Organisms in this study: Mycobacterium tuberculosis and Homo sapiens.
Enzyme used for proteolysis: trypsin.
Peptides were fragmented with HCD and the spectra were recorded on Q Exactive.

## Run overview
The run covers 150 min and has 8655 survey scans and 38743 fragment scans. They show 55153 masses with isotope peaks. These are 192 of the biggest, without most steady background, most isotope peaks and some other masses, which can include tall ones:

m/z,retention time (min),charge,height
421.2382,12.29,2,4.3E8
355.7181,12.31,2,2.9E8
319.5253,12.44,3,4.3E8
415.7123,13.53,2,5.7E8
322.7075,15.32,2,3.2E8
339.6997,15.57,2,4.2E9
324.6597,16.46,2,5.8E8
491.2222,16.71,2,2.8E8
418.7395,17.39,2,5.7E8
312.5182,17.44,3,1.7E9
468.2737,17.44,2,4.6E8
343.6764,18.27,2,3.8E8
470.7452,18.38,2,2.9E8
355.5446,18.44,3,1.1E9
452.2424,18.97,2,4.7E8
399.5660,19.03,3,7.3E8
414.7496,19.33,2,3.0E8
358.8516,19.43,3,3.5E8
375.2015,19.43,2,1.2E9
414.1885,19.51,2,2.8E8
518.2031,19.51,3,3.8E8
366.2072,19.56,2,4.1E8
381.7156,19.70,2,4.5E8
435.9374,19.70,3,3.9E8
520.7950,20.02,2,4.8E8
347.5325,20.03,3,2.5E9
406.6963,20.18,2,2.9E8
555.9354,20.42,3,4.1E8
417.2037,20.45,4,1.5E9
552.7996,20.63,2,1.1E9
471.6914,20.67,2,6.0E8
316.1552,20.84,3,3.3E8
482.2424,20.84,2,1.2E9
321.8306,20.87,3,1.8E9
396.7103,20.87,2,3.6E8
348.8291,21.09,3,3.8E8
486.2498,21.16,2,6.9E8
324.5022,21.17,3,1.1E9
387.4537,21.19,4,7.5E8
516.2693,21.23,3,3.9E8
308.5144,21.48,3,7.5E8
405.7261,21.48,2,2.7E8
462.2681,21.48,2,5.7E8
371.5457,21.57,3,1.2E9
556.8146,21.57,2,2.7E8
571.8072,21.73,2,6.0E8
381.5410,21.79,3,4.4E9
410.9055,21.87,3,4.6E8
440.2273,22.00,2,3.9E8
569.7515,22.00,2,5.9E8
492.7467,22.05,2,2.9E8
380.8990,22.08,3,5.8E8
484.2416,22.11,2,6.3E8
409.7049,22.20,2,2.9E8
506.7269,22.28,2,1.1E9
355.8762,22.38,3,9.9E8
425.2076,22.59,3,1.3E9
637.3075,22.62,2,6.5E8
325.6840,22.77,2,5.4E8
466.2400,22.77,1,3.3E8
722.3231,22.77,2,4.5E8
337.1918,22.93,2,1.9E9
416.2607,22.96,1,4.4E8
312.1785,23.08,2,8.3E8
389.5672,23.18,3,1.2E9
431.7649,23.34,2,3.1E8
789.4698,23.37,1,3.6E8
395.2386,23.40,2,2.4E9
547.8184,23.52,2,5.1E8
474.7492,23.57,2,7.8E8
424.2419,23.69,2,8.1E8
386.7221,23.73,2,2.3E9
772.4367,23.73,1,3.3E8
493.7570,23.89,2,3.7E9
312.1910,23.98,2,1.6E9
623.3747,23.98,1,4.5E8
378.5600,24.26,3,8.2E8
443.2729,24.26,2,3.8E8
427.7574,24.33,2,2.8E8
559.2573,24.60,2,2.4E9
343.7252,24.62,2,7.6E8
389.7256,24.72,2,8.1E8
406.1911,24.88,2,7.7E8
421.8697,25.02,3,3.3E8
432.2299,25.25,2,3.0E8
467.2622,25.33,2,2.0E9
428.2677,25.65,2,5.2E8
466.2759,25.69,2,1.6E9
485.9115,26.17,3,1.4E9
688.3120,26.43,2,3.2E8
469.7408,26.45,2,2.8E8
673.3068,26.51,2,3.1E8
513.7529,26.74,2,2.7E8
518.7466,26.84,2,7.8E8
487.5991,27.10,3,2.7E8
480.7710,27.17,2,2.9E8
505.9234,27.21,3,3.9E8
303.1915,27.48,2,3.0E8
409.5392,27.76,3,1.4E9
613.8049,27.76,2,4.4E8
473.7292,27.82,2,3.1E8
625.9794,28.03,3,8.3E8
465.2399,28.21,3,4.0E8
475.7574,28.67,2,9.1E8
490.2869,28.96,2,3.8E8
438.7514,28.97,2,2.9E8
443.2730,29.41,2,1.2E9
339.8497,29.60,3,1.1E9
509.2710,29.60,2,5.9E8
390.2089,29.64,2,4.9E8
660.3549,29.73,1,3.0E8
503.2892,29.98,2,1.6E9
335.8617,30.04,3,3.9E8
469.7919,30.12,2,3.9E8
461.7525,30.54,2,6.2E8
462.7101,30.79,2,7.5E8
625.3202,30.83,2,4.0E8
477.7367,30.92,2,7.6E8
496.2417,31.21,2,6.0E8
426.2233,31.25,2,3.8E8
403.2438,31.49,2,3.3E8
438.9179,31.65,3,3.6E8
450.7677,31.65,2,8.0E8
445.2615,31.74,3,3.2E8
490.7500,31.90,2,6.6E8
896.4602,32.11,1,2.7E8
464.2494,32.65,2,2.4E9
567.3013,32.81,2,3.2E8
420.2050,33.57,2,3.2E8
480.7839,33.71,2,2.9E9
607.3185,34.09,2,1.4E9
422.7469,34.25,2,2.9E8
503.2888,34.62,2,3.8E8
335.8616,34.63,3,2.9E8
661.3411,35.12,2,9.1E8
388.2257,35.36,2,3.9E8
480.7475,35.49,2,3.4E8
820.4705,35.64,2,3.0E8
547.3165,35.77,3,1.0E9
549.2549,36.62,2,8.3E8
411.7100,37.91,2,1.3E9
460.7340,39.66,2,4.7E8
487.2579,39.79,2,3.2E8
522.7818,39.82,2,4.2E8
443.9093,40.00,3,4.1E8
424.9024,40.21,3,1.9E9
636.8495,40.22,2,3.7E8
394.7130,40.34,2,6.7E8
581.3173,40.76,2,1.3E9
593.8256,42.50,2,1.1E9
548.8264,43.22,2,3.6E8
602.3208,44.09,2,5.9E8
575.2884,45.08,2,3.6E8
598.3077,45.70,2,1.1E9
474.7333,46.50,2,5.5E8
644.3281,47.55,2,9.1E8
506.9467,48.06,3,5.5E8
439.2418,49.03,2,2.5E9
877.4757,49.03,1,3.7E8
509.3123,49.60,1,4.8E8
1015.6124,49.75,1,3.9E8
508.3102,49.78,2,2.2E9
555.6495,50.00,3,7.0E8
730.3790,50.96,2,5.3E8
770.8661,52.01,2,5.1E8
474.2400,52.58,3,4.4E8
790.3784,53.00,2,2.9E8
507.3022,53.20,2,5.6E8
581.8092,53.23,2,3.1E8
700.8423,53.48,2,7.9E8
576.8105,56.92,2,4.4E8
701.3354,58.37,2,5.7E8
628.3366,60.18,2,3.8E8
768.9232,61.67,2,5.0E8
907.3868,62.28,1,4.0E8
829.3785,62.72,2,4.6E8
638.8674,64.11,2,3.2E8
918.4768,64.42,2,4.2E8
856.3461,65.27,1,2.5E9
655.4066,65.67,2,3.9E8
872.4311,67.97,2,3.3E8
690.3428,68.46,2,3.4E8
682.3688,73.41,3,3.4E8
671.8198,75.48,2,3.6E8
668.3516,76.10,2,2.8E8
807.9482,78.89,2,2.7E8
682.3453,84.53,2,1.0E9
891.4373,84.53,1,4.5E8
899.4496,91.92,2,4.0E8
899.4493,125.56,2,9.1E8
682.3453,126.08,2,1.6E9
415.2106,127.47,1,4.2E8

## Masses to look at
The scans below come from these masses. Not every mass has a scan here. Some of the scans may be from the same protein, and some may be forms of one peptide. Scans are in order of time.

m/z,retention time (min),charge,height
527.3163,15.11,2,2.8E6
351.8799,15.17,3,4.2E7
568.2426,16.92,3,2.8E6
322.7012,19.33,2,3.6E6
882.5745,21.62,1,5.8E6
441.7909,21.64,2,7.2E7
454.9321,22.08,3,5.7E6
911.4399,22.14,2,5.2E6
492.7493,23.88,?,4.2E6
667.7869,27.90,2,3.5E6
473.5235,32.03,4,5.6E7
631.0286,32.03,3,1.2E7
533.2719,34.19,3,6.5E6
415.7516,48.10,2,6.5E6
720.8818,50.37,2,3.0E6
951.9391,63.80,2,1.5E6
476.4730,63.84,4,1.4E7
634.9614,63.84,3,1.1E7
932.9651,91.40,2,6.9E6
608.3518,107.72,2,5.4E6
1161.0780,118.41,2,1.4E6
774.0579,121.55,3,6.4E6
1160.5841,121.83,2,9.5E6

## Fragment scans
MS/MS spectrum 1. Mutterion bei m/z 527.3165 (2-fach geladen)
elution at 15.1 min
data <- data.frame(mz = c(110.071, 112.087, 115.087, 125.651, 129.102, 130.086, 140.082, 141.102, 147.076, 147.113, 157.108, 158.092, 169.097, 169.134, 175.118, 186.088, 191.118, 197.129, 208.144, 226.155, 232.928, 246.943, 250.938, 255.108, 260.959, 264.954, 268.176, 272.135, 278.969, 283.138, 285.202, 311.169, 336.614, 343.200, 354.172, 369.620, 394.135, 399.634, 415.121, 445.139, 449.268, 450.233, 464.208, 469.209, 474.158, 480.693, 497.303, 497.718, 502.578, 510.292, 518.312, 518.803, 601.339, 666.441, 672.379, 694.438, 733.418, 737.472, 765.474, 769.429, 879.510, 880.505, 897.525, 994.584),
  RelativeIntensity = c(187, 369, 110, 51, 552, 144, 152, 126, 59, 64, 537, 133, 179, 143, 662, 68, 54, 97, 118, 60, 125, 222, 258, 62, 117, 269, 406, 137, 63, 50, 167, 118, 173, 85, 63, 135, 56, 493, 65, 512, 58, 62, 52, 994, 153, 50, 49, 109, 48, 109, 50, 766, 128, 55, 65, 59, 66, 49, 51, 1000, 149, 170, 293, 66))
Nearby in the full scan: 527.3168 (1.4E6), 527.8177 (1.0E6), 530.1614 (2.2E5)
Labelled peaks: 769.429 -> y8+ | 518.803 -> precursor-NH3++ | 175.118 -> y1+ | 157.108 -> y1-H2O+ | 268.176 -> b2-NH3+ | 112.087 -> immonium R-NH3 | 897.525 -> y9+ | 880.505 -> y9-NH3+ | 285.202 -> b2+ | 879.510 -> b9+ | 272.135 -> y2-NH3+ | 158.092 -> y1-NH3+ | 601.339 -> y6+ | 672.379 -> y7+ | 694.438 -> b7+ | 449.268 -> y9++ | 666.441 -> a7+ | 765.474 -> b8+ | 518.312 -> precursor-H2O++ | 737.472 -> a8+
Sequences that fit: {"RKPALGAANR": "secure"}
Source protein: Lactoperoxidase (LPO, P22079)

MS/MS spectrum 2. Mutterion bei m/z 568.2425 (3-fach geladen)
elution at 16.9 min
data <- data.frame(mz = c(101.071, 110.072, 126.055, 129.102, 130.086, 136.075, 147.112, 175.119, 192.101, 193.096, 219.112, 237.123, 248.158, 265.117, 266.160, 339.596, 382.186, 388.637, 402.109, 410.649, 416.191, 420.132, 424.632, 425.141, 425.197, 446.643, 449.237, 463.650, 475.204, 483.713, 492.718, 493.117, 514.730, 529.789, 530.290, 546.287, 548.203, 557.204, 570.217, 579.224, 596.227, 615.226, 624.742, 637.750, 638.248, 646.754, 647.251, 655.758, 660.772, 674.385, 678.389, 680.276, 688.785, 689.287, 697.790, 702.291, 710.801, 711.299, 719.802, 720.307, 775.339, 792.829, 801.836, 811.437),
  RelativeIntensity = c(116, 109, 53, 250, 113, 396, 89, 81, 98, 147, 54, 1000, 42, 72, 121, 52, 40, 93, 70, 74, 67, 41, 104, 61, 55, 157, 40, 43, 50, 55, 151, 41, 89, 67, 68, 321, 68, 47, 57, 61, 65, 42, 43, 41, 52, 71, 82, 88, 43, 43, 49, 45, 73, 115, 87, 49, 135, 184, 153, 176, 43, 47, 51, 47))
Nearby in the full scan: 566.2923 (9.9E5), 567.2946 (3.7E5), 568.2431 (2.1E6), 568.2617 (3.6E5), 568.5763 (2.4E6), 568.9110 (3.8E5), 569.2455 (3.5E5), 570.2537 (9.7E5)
Labelled peaks: 237.123 -> a2+ | 136.075 -> immonium Y | 546.287 -> y5+ | 129.102 -> y1-H2O+ | 711.299 -> y12-H2O++ 13C | 720.307 -> y12++ 13C | 719.802 -> y12++ | 710.801 -> y12-H2O++ | 266.160 -> internal HK | 130.086 -> y1-NH3+ | 110.072 -> immonium H | 147.112 -> y1+ | 265.117 -> b2+ | 579.224 -> b9++ | 570.217 -> b9-H2O++ | 792.829 -> y13-NH3++ | 811.437 -> y7+ | 674.385 -> y6+ | 660.772 -> y11-NH3++ | 248.158 -> y2+ | 449.237 -> y4+
Sequences that fit: {"TYTC(+57.02)NVDHKPSNTK plus a calcium ion in place of two protons (+37.947 Da), site not determined": "probable"}
Source protein: Immunoglobulin heavy constant gamma 2 (IGHG2, P01859) (or a close relative)

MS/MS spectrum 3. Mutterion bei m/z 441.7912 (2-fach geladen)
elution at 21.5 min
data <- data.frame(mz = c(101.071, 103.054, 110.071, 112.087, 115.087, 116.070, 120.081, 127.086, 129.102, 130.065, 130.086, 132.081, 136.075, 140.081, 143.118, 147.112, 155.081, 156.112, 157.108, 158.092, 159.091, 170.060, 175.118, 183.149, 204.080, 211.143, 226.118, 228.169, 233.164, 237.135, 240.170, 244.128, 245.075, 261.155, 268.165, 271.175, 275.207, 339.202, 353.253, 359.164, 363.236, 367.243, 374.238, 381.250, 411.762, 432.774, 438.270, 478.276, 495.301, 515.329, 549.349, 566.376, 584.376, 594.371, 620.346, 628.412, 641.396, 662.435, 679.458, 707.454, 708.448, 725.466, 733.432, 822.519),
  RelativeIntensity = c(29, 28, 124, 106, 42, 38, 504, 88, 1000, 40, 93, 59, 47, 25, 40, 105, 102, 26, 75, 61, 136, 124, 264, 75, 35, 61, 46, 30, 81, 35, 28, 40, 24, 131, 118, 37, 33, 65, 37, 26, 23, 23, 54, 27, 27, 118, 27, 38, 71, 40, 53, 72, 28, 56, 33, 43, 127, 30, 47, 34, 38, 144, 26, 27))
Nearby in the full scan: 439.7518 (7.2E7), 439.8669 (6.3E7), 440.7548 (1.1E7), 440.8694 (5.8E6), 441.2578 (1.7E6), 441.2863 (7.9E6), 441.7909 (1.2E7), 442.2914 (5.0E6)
Labelled peaks: 129.102 -> y1-H2O+ | 261.155 -> y2+ | 641.396 -> y6+ | 147.112 -> y1+ | 130.086 -> y1-NH3+ | 374.238 -> y3+ | 244.128 -> y2-NH3+ | 584.376 -> y5+
Sequences that fit: {"LKGPLLNK": "probable"}
Source protein: Complement C3 (C3, P01024)
Probable second peptide in the scan: RPLQVLR, charge 2, m/z 441.29; its peaks: 175.118 -> y1+ | 367.243 -> b3+ | 495.301 -> b4+ | 515.329 -> y4+ | 594.371 -> b5+ | 628.412 -> y5+ | 707.454 -> b6+ | 725.466 -> y6+

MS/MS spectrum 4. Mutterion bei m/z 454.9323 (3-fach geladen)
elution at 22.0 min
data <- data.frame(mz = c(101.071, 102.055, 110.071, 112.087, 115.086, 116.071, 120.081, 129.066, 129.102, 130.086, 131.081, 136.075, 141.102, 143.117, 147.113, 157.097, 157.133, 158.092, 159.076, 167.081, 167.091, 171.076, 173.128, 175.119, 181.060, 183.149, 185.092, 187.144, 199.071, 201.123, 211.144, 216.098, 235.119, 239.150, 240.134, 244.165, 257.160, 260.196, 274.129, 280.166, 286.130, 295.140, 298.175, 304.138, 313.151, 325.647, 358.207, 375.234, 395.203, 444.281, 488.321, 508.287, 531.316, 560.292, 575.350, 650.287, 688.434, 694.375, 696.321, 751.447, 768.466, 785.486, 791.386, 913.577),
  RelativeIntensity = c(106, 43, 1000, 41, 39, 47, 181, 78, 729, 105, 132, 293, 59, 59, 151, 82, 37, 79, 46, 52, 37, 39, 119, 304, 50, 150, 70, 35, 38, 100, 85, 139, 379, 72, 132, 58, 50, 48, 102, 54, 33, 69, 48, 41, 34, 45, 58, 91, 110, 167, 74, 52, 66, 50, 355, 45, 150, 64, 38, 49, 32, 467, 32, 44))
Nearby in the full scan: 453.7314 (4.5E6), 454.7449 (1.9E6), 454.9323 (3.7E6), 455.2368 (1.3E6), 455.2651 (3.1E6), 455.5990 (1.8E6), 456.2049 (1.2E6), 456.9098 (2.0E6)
Labelled peaks: 110.071 -> immonium H | 785.486 -> y7+ | 235.119 -> b2+ | 575.350 -> y5+ | 175.119 -> y1+ | 183.149 -> internal PL-CO | 688.434 -> y6+ | 216.098 -> internal SQ | 173.128 -> internal LS-CO | 101.071 -> immonium Q | 201.123 -> internal LS | 375.234 -> y3+ | 211.144 -> internal PL | 157.097 -> internal PS-CO | 158.092 -> y1-NH3+ | 488.321 -> y4+ | 185.092 -> internal PS | 295.140 -> internal PSQ-H2O | 358.207 -> y3-NH3+ | 280.166 -> internal PLS-H2O | 167.081 -> internal PS-H2O | 257.160 -> y2-NH3+ | 560.292 -> b5-H2O+ | 298.175 -> internal PLS | 913.577 -> y8+ | 112.087 -> immonium R-NH3 | 304.138 -> b3-H2O+ | 313.151 -> internal PSQ | 768.466 -> y7-NH3+
Sequences that fit: {"HPSQKPLSITVR": "secure"}
Source protein: Complement C3 (C3, P01024)

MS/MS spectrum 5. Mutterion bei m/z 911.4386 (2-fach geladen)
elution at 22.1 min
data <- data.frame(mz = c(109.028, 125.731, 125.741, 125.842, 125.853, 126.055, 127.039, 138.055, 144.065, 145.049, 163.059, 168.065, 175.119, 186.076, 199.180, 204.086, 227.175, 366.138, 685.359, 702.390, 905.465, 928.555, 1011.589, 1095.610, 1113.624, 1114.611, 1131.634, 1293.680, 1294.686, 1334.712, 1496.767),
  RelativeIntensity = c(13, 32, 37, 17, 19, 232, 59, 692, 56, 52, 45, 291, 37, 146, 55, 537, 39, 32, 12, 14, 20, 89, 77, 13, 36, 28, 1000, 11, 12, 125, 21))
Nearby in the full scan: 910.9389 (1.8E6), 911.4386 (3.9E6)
Labelled peaks: 1131.634 -> Y1+ | 138.055 -> HexNAc fragment | 204.086 -> HexNAc | 168.065 -> HexNAc-2H2O | 186.076 -> HexNAc-H2O | 1334.712 -> Y2+ | 928.555 -> Y0+ | 144.065 -> HexNAc fragment | 199.180 -> a2+ | 227.175 -> b2+ | 175.119 -> y1+ | 366.138 -> HexHexNAc | 1496.767 -> Y3+ | 702.390 -> y6+ | 685.359 -> y6-NH3+
Sequences that fit: {"IILN(+892.32)QTAR selected as M+1": "probable"}
Source protein: Protein LEG1 homolog (LEG1, Q6P5S2)

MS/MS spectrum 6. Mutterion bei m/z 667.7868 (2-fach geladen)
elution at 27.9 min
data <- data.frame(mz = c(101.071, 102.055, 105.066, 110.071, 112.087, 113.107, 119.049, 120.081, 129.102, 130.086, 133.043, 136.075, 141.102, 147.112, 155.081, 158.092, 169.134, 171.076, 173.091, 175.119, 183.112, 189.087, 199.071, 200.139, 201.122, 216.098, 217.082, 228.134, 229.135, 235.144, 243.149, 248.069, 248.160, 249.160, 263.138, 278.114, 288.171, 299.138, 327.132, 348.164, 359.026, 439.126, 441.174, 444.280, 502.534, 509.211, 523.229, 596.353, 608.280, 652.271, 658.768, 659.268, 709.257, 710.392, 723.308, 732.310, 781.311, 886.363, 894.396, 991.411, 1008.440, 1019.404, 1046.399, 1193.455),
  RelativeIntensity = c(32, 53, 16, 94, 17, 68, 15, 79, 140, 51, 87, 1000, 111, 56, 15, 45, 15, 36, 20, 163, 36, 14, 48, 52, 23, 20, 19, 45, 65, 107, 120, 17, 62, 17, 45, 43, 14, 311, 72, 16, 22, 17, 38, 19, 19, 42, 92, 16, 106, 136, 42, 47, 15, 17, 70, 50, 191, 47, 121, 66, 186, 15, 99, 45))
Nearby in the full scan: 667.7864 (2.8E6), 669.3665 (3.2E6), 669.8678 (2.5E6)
Labelled peaks: 136.075 -> immonium Y | 299.138 -> a2+ | 781.311 -> y6+ | 1008.440 -> y8+ | 175.119 -> y1+ | 652.271 -> y5+ | 894.396 -> y7+ | 523.229 -> y4+ | 133.043 -> immonium C(cam) | 327.132 -> b2+ | 991.411 -> y8-NH3+ | 102.055 -> immonium E | 200.139 -> internal NL-CO | 199.071 -> internal ES-H2O | 659.268 -> precursor-NH3++ | 158.092 -> y1-NH3+ | 228.134 -> internal NL | 278.114 -> internal YN | 441.174 -> b3+ | 217.082 -> internal ES | 112.087 -> immonium R-NH3 | 248.069 -> internal SC(+57.02) | 189.087 -> internal ES-CO
Sequences that fit: {"YYNLEESC(+57.02)TR": "secure"}
Source protein: Complement C3 (C3, P01024)

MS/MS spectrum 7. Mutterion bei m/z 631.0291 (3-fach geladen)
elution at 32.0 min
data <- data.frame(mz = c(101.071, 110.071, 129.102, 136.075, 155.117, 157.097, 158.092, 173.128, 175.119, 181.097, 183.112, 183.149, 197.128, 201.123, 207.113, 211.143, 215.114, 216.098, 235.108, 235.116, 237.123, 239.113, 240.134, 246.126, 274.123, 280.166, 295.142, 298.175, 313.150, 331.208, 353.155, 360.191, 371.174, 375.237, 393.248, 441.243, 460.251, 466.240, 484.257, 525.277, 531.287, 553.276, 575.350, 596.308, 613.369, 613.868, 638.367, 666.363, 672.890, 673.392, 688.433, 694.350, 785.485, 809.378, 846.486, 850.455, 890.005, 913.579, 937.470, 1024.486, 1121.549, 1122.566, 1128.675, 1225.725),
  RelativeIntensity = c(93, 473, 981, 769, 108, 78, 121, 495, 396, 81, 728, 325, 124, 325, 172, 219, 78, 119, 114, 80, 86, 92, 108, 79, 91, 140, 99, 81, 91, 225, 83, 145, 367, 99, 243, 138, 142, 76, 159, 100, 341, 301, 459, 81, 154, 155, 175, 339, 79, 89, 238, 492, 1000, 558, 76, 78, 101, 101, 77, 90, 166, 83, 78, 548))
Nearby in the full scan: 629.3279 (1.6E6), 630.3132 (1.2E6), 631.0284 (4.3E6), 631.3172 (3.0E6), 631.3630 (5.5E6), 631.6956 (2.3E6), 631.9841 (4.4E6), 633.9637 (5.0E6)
Against scan 4, this peptide measures about 528.29 Da heavier. The peaks in common include that scan's y1+, y3+, y5+, y6+, y7+ and y8+.
Labelled peaks: 785.485 -> y7+ | 183.112 -> b2-H2O+ | 1225.725 -> y11+ | 173.128 -> a2+ | 110.071 -> immonium H | 575.350 -> y5+ | 175.119 -> y1+ | 666.363 -> b6+ | 201.123 -> b2+ | 183.149 -> internal PL-CO | 393.248 -> y7++ | 688.433 -> y6+ | 211.143 -> internal PL | 613.868 -> y11++ 13C | 613.369 -> y11++ | 280.166 -> internal PLS-H2O | 441.243 -> internal PSQK | 158.092 -> y1-NH3+ | 216.098 -> internal NT | 913.579 -> y8+ | 375.237 -> y3+ | 295.142 -> internal PSQ-H2O | 101.071 -> immonium Q | 239.113 -> internal TH | 313.150 -> internal PSQ | 673.392 -> y12-NH3++ | 353.155 -> internal NTH | 298.175 -> internal PLS | 235.116 -> internal HP | 672.890 -> y12-H2O++ | 1128.675 -> y10+ | 466.240 -> internal INTH
Sequences that fit: {"LSINTHPSQKPLSITVR": "secure"}
Source protein: Complement C3 (C3, P01024)

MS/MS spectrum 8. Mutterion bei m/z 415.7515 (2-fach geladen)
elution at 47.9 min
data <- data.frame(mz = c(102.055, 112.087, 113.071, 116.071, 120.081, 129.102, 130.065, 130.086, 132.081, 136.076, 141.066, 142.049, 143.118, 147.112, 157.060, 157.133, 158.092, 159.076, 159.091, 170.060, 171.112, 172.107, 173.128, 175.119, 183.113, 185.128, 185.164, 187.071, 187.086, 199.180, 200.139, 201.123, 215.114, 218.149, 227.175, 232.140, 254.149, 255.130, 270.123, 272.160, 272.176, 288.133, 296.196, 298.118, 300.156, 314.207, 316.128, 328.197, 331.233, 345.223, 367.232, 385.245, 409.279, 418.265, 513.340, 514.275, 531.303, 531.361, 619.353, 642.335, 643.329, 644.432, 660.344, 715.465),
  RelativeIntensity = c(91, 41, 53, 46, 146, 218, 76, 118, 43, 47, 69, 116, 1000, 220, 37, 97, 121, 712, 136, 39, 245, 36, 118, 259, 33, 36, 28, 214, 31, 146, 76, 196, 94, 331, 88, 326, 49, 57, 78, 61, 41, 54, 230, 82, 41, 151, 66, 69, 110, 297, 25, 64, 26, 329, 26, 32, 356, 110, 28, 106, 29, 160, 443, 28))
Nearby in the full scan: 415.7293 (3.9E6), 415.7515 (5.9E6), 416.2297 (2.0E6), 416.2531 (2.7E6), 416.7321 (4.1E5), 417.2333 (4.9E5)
Labelled peaks: 159.076 -> a2+ | 218.149 -> y2+ | 418.265 -> y4+ | 147.112 -> y1+ | 129.102 -> y1-H2O+ | 187.071 -> b2+ | 201.123 -> y2-NH3+ | 644.432 -> y6+ | 314.207 -> y3-NH3+ | 130.086 -> y1-NH3+ | 331.233 -> y3+ | 200.139 -> y2-H2O+ | 385.245 -> internal ALLS | 272.160 -> a3+ | 300.156 -> b3+ | 715.465 -> y7+ | 513.340 -> y5-H2O+
Sequences that fit: {"N(+0.98)ALLSLAK": "secure"}
Source protein: Annexin A1 (ANXA1, P04083)

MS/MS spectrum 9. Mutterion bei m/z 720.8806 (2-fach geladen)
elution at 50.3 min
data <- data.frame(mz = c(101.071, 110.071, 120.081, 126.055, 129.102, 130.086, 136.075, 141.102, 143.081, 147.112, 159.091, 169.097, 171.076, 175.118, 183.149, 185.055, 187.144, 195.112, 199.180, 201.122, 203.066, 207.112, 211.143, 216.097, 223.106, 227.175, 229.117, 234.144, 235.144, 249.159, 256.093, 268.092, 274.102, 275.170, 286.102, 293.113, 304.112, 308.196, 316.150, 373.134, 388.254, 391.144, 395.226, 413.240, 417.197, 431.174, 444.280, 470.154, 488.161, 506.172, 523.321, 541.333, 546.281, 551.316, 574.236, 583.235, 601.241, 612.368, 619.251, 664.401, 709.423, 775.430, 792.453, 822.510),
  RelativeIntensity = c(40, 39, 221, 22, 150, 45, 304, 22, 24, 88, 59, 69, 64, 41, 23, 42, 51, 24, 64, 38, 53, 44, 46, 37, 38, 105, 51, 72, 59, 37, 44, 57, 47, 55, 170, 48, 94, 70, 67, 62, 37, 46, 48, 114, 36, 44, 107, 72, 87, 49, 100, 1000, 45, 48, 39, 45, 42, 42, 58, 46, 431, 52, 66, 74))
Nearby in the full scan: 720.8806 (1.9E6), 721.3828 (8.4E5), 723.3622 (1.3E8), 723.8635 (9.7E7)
Labelled peaks: 541.333 -> y5+ | 709.423 -> y7+ | 286.102 -> b3-H2O+ | 129.102 -> y1-H2O+ | 444.280 -> y4+ | 227.175 -> internal LI | 523.321 -> y5-H2O+ | 304.112 -> b3+ | 147.112 -> y1+ | 488.161 -> b5-H2O+ | 822.510 -> y8+ | 234.144 -> y2+ | 308.196 -> internal PPL | 169.097 -> internal PA | 316.150 -> internal SDL | 199.180 -> internal LI-CO | 373.134 -> b4-H2O+ | 619.251 -> b6+ | 203.066 -> b2+ | 229.117 -> internal DL | 506.172 -> b5+ | 395.226 -> internal PPLS | 211.143 -> internal IP | 391.144 -> b4+ | 130.086 -> y1-NH3+ | 612.368 -> y6+ | 185.055 -> b2-H2O+ | 601.241 -> b6-H2O+ | 201.122 -> internal LS | 417.197 -> internal TSDL | 195.112 -> internal PP | 183.149 -> internal IP-CO | 141.102 -> internal PA-CO
Sequences that fit: {"DSTSDLIPAPPLSK": "secure"}
Source protein: Neutrophil gelatinase-associated lipocalin (LCN2, P80188)

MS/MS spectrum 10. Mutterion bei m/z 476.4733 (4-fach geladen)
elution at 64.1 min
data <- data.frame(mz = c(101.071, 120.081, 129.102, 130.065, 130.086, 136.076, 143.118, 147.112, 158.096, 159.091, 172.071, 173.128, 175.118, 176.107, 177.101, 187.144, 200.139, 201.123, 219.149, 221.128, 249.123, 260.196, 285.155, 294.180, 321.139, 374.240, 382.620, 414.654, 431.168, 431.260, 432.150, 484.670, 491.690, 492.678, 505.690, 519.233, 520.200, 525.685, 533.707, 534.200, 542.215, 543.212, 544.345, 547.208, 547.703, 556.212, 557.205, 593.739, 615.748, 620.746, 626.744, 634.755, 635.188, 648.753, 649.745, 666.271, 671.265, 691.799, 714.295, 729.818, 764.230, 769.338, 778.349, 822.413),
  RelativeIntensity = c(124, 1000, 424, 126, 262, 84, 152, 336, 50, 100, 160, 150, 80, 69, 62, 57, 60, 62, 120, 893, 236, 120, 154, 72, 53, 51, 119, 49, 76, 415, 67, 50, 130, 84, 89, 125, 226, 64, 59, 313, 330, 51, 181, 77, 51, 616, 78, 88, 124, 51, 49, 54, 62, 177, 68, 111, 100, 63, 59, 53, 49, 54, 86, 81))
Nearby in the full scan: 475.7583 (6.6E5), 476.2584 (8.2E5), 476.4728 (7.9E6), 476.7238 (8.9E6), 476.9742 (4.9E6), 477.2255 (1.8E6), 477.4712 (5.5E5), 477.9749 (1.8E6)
Labelled peaks: 120.081 -> immonium F | 221.128 -> a2+ | 129.102 -> y1-H2O+ | 431.260 -> y4+ | 147.112 -> y1+ | 130.086 -> y1-NH3+ | 249.123 -> b2+ | 544.345 -> y5+ | 285.155 -> internal LGN | 101.071 -> immonium Q | 260.196 -> y2+ | 778.349 -> y14++ | 769.338 -> y14-H2O++ | 729.818 -> y13++ | 374.240 -> y3+
Sequences that fit: {"TFVPGC(+57.02)QPGEFTLGNIK with a calcium ion in place of two protons (+37.947 Da); the site is not settled": "probable"}
Source protein: Neutrophil gelatinase-associated lipocalin (LCN2, P80188)

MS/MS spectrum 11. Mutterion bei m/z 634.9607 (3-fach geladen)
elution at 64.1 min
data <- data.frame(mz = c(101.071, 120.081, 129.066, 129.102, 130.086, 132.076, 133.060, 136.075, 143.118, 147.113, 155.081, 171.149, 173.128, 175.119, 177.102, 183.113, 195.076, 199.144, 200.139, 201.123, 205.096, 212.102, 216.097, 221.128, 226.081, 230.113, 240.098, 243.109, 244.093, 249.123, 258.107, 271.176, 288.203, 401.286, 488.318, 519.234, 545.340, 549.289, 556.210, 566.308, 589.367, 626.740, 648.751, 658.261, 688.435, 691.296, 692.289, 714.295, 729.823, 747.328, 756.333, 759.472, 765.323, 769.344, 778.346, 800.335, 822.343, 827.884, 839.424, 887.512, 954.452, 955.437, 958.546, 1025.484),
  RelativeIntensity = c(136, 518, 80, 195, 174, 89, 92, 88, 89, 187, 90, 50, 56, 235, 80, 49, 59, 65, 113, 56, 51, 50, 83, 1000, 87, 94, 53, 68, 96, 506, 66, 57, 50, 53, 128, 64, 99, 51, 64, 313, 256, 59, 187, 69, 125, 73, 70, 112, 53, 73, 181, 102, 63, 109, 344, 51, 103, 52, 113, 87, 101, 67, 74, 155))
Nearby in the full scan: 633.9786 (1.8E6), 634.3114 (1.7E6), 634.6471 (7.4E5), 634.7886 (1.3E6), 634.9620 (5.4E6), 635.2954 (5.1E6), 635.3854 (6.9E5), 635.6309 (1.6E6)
Labelled peaks: 221.128 -> a2+ | 120.081 -> immonium F | 249.123 -> b2+ | 778.346 -> y14++ | 129.102 -> y1-H2O+ | 147.113 -> y1+ | 130.086 -> y1-NH3+ | 101.071 -> immonium Q | 769.344 -> y14-H2O++ | 519.234 -> y14+++ | 729.823 -> y13++ | 827.884 -> y15++
Sequences that fit: {"TFVPGC(+57.02)QPGEFTLGNIK + a calcium ion in place of two protons (+37.947 Da) (site open)": "uncertain"}
Source protein: Neutrophil gelatinase-associated lipocalin (LCN2, P80188), if the peptide is right

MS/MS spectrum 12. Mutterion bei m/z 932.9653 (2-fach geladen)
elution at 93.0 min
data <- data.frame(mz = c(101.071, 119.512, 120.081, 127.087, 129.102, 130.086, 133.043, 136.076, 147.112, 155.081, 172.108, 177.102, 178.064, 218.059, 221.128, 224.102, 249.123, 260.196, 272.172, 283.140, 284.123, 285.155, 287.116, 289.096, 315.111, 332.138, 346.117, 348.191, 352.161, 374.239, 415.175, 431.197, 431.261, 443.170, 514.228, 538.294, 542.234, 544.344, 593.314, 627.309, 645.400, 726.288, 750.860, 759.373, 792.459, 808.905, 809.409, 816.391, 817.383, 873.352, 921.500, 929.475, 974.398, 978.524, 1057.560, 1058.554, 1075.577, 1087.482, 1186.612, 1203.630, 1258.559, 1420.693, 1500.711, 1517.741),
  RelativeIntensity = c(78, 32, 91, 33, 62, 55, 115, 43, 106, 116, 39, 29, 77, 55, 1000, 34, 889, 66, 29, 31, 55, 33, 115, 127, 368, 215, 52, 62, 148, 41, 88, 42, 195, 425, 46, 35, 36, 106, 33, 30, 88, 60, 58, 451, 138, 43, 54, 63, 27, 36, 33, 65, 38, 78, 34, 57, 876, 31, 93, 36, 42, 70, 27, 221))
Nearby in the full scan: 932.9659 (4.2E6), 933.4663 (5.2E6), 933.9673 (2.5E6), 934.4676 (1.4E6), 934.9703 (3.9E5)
Compared with scan 10, this peptide measures about 37.95 Da lighter. Recurring here: that scan's b2+, y1+, y2+, y3+, y4+ and y5+. Shifted by that mass, divided by the ion's charge: that scan's y14++ to 759.373.
Labelled peaks: 221.128 -> a2+ | 249.123 -> b2+ | 1075.577 -> y10+ | 759.373 -> y14++ | 443.170 -> internal PGC(+57.02)Q | 315.111 -> internal PGC(+57.02) | 1517.741 -> y14+ | 431.261 -> y4+ | 792.459 -> y7+ | 289.096 -> internal C(+57.02)Q | 155.081 -> internal PG | 133.043 -> immonium C(cam) | 544.344 -> y5+ | 147.112 -> y1+ | 1186.612 -> y11-NH3+ | 120.081 -> immonium F | 978.524 -> y9+ | 101.071 -> immonium Q | 1420.693 -> y13+ | 260.196 -> y2+ | 348.191 -> b3+ | 129.102 -> y1-H2O+ | 750.860 -> y14-NH3++ | 1058.554 -> y10-NH3+ | 218.059 -> internal GC(+57.02) | 284.123 -> internal PGE | 130.086 -> y1-NH3+ | 809.409 -> y15++ 13C | 346.117 -> internal GC(+57.02)Q | 808.905 -> y15++ | 374.239 -> y3+ | 1203.630 -> y11+ | 538.294 -> y10++ | 1057.560 -> y10-H2O+ | 593.314 -> y11-H2O++ | 285.155 -> internal LGN | 921.500 -> y8+ | 127.087 -> internal PG-CO | 283.140 -> internal QPG | 1500.711 -> y14-NH3+
Sequences that fit: {"TFVPGC(+57.02)QPGEFTLGNIK": "secure"}
Source protein: Neutrophil gelatinase-associated lipocalin (LCN2, P80188)

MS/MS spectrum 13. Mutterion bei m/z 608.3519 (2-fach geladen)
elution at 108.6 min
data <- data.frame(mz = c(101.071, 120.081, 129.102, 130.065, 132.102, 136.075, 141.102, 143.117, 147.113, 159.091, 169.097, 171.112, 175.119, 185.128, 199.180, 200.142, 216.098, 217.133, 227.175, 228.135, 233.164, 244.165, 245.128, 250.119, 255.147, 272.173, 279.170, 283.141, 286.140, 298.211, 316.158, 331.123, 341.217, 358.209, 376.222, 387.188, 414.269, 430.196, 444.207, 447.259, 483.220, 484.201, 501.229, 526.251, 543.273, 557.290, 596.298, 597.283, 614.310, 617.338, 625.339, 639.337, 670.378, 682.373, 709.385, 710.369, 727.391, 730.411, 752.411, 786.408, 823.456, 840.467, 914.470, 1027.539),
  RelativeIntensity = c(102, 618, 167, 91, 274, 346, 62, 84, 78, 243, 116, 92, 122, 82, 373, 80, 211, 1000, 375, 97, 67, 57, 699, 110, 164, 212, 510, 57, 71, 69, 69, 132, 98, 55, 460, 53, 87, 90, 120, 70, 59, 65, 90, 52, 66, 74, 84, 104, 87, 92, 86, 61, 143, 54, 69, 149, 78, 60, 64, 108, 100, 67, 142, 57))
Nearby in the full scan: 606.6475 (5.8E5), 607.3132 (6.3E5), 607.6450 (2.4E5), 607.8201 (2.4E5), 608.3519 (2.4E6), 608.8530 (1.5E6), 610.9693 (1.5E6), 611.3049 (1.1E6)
Labelled peaks: 120.081 -> immonium F | 279.170 -> y2+ | 376.222 -> y3+ | 227.175 -> b2+ | 199.180 -> a2+ | 132.102 -> y1+ | 670.378 -> b6+ | 331.123 -> internal NTD | 444.207 -> internal LNTD | 823.456 -> b8-NH3+ | 341.217 -> internal LLN | 430.196 -> internal NTDV | 286.140 -> internal DVA | 447.259 -> y4+ | 752.411 -> b7-NH3+ | 358.209 -> y3-H2O+ | 387.188 -> internal TDVA
Sequences that fit: {"ILLNTDVAPFI": "secure"}
Source protein: Protein LEG1 homolog (LEG1, Q6P5S2)

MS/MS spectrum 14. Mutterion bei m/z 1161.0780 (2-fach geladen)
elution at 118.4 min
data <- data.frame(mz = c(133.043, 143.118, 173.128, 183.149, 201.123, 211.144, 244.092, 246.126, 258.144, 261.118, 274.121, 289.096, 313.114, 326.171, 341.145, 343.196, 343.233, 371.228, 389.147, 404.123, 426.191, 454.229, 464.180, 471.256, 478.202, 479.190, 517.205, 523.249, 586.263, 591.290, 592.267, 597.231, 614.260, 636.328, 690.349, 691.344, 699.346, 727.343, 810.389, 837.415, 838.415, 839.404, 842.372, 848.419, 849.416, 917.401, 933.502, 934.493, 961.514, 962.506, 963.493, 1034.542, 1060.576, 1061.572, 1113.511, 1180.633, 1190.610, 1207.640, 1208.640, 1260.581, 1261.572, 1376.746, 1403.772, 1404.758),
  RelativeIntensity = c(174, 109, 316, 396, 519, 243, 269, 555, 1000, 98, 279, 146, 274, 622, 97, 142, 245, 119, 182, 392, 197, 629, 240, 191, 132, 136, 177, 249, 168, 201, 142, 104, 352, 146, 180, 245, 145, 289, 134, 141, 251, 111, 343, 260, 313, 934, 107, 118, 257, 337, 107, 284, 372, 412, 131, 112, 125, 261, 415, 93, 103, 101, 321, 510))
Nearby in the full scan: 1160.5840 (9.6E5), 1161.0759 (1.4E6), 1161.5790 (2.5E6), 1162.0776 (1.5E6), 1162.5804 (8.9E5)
Labelled peaks: 258.144 -> b3+ | 917.401 -> y8+ | 454.229 -> internal PIDQ | 326.171 -> internal PID | 201.123 -> b2+ | 1404.758 -> b13+ | 1208.640 -> b11+ | 1061.572 -> b10+ | 404.123 -> internal DQC(+57.02) | 614.260 -> internal PIDQC(+57.02) | 962.506 -> b9+ | 173.128 -> a2+ | 849.416 -> b8+ | 727.343 -> internal PIDQC(+57.02)I | 343.233 -> a4+ | 691.344 -> internal PEN(+0.98)HIV | 464.180 -> y4+ | 389.147 -> internal C(+57.02)ID | 517.205 -> internal IDQC(+57.02) | 133.043 -> immonium C(cam) | 592.267 -> internal PEN(+0.98)HI | 479.190 -> internal PEN(+0.98)H | 1113.511 -> y10+ | 1190.610 -> b11-H2O+ | 371.228 -> b4+ | 934.493 -> a9+ | 1180.633 -> a11+ | 1376.746 -> a13+ | 1260.581 -> y11+
Sequences that fit: {"SLGLPEN(+0.98)HIVFPVPIDQC(+57.02)IDG": "uncertain", "SLGLPENHIVFPVPIDQC(+57.02)IDG selected as M+1": "outside chance"}
Source protein: Neutrophil gelatinase-associated lipocalin (LCN2, P80188), if the peptide is right

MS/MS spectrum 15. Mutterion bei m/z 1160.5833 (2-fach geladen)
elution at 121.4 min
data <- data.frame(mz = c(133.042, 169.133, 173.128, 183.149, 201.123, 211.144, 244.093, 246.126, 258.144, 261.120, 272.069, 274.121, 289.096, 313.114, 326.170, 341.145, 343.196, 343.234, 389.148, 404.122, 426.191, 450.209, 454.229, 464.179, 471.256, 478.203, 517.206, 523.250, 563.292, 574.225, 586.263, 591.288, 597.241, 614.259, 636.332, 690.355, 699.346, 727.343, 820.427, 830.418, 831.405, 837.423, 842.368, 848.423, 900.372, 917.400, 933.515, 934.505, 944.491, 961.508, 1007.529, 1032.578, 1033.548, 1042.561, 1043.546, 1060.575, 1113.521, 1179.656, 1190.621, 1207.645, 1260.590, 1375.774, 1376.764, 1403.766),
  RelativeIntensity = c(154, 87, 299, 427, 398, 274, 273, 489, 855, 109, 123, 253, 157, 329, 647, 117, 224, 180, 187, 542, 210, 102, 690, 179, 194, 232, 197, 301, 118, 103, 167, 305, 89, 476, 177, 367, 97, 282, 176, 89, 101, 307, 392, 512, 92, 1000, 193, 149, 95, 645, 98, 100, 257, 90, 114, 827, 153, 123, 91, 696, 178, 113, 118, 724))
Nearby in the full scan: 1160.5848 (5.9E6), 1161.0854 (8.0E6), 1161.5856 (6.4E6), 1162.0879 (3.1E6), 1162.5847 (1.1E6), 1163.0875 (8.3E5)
Labelled peaks: 917.400 -> y8+ | 258.144 -> b3+ | 1060.575 -> b10+ | 1403.766 -> b13+ | 1207.645 -> b11+ | 454.229 -> internal LPEN | 326.170 -> internal PID | 961.508 -> b9+ | 404.122 -> internal DQC(+57.02) | 848.423 -> b8+ | 246.126 -> internal C(+57.02)I-CO | 614.259 -> internal PIDQC(+57.02) | 183.149 -> internal LP-CO | 201.123 -> b2+ | 690.355 -> internal PENHIV | 591.288 -> internal PENHI | 173.128 -> a2+ | 727.343 -> internal PIDQC(+57.02)I | 211.144 -> internal LP | 244.093 -> internal EN | 274.121 -> internal C(+57.02)I | 478.203 -> internal PENH | 517.206 -> internal IDQC(+57.02) | 933.515 -> a9+ | 389.148 -> internal C(+57.02)ID | 464.179 -> y4+ | 1260.590 -> y11+ | 820.427 -> a8+ | 289.096 -> internal QC(+57.02) | 133.042 -> immonium C(cam) | 1113.521 -> y10+ | 1179.656 -> a11+ | 341.145 -> internal PEN | 1043.546 -> b10-NH3+ | 1375.774 -> a13+ | 574.225 -> y5-H2O+ | 831.405 -> b8-NH3+ | 1032.578 -> a10+ | 900.372 -> y8-NH3+ | 1190.621 -> b11-NH3+ | 1042.561 -> b10-H2O+ | 830.418 -> b8-H2O+
Sequences that fit: {"SLGLPENHIVFPVPIDQC(+57.02)IDG": "probable"}
Source protein: Neutrophil gelatinase-associated lipocalin (LCN2, P80188)

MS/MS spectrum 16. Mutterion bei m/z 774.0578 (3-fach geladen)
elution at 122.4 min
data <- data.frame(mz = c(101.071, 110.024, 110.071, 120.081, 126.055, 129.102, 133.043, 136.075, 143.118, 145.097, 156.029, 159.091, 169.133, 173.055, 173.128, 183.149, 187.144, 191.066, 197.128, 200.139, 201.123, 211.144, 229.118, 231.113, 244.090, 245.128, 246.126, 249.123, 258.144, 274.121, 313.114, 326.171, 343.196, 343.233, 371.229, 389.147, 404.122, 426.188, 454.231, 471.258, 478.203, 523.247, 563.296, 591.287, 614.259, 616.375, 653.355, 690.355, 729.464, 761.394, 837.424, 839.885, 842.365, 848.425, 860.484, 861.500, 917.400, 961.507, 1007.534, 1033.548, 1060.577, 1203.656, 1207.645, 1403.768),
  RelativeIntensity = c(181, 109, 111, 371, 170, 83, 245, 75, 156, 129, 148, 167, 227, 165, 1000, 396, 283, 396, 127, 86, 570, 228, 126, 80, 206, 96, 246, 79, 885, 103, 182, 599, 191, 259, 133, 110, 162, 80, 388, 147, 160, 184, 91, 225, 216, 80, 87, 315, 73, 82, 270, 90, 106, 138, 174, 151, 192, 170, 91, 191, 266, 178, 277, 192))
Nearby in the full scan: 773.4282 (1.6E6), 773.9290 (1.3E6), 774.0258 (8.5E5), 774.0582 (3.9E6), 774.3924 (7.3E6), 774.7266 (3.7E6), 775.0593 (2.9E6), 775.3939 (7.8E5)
Same neutral mass as scan 15, at another charge. Recurring here: that scan's b2+, b3+, b8+, b9+, b10+, b11+, b13+ and y8+.
Labelled peaks: 173.128 -> a2+ | 258.144 -> b3+ | 326.171 -> internal PID | 201.123 -> b2+ | 191.066 -> y2+ | 454.231 -> internal LPEN | 120.081 -> immonium F | 690.355 -> internal PENHIV | 1207.645 -> b11+ | 1060.577 -> b10+ | 343.233 -> a4+ | 133.043 -> immonium C(cam) | 591.287 -> internal PENHI | 614.259 -> internal PIDQC(+57.02) | 917.400 -> y8+ | 1403.768 -> b13+ | 101.071 -> immonium Q | 961.507 -> b9+ | 173.055 -> y2-H2O+ | 404.122 -> internal DQC(+57.02) | 478.203 -> internal PENH | 848.425 -> b8+ | 371.229 -> b4+ | 110.071 -> immonium H | 389.147 -> internal C(+57.02)ID
Sequences that fit: {"SLGLPENHIVFPVPIDQC(+57.02)IDG": "probable"}
Source protein: Neutrophil gelatinase-associated lipocalin (LCN2, P80188)

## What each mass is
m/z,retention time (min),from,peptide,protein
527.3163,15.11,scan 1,RKPALGAANR,LPO
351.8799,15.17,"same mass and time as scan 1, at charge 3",RKPALGAANR,LPO
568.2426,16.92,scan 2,TYTC(+57.02)NVDHKPSNTK + a calcium ion in place of two protons (+37.947 Da) (site open),IGHG2 (or a close relative)
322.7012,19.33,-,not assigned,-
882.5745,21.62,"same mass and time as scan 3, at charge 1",LKGPLLNK,C3
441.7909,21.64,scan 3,LKGPLLNK,C3
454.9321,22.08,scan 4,HPSQKPLSITVR,C3
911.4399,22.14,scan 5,IILN(+892.32)QTAR selected as M+1,LEG1
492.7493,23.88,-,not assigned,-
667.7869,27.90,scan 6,YYNLEESC(+57.02)TR,C3
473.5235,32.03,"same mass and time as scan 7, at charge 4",LSINTHPSQKPLSITVR,C3
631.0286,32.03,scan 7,LSINTHPSQKPLSITVR,C3
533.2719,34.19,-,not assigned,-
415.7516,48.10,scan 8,N(+0.98)ALLSLAK,ANXA1
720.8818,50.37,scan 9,DSTSDLIPAPPLSK,LCN2
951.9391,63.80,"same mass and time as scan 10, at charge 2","TFVPGC(+57.02)QPGEFTLGNIK, carrying a calcium ion in place of two protons (+37.947 Da) at an undetermined site",LCN2
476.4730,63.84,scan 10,TFVPGC(+57.02)QPGEFTLGNIK with a calcium ion in place of two protons (+37.947 Da) (unlocalised),LCN2
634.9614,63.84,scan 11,TFVPGC(+57.02)QPGEFTLGNIK with a calcium ion in place of two protons (+37.947 Da); the site is not settled (only a guess),"LCN2, if the peptide is right"
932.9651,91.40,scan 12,TFVPGC(+57.02)QPGEFTLGNIK,LCN2
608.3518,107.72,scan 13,ILLNTDVAPFI,LEG1
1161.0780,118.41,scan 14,SLGLPEN(+0.98)HIVFPVPIDQC(+57.02)IDG (only a guess),"LCN2, if the peptide is right"
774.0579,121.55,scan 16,SLGLPENHIVFPVPIDQC(+57.02)IDG,LCN2
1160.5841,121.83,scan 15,SLGLPENHIVFPVPIDQC(+57.02)IDG,LCN2

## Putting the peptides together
- Scans 3, 4, 6 and 7: 4 peptides of Complement C3 (C3, P01024). These scans cover residues 409-425, 1202-1209 and 1482-1491 of its 1663 residues.
- Scans 5 and 13: 2 peptides of Protein LEG1 homolog (LEG1, Q6P5S2). These scans cover residues 66-73 and 270-280 of its 330 residues.
- Scans 9, 10, 12, 15 and 16: 3 peptides of Neutrophil gelatinase-associated lipocalin (LCN2, P80188). These scans cover residues 22-35, 102-118 and 178-198 of its 198 residues. Scans 11 and 14 may belong here too.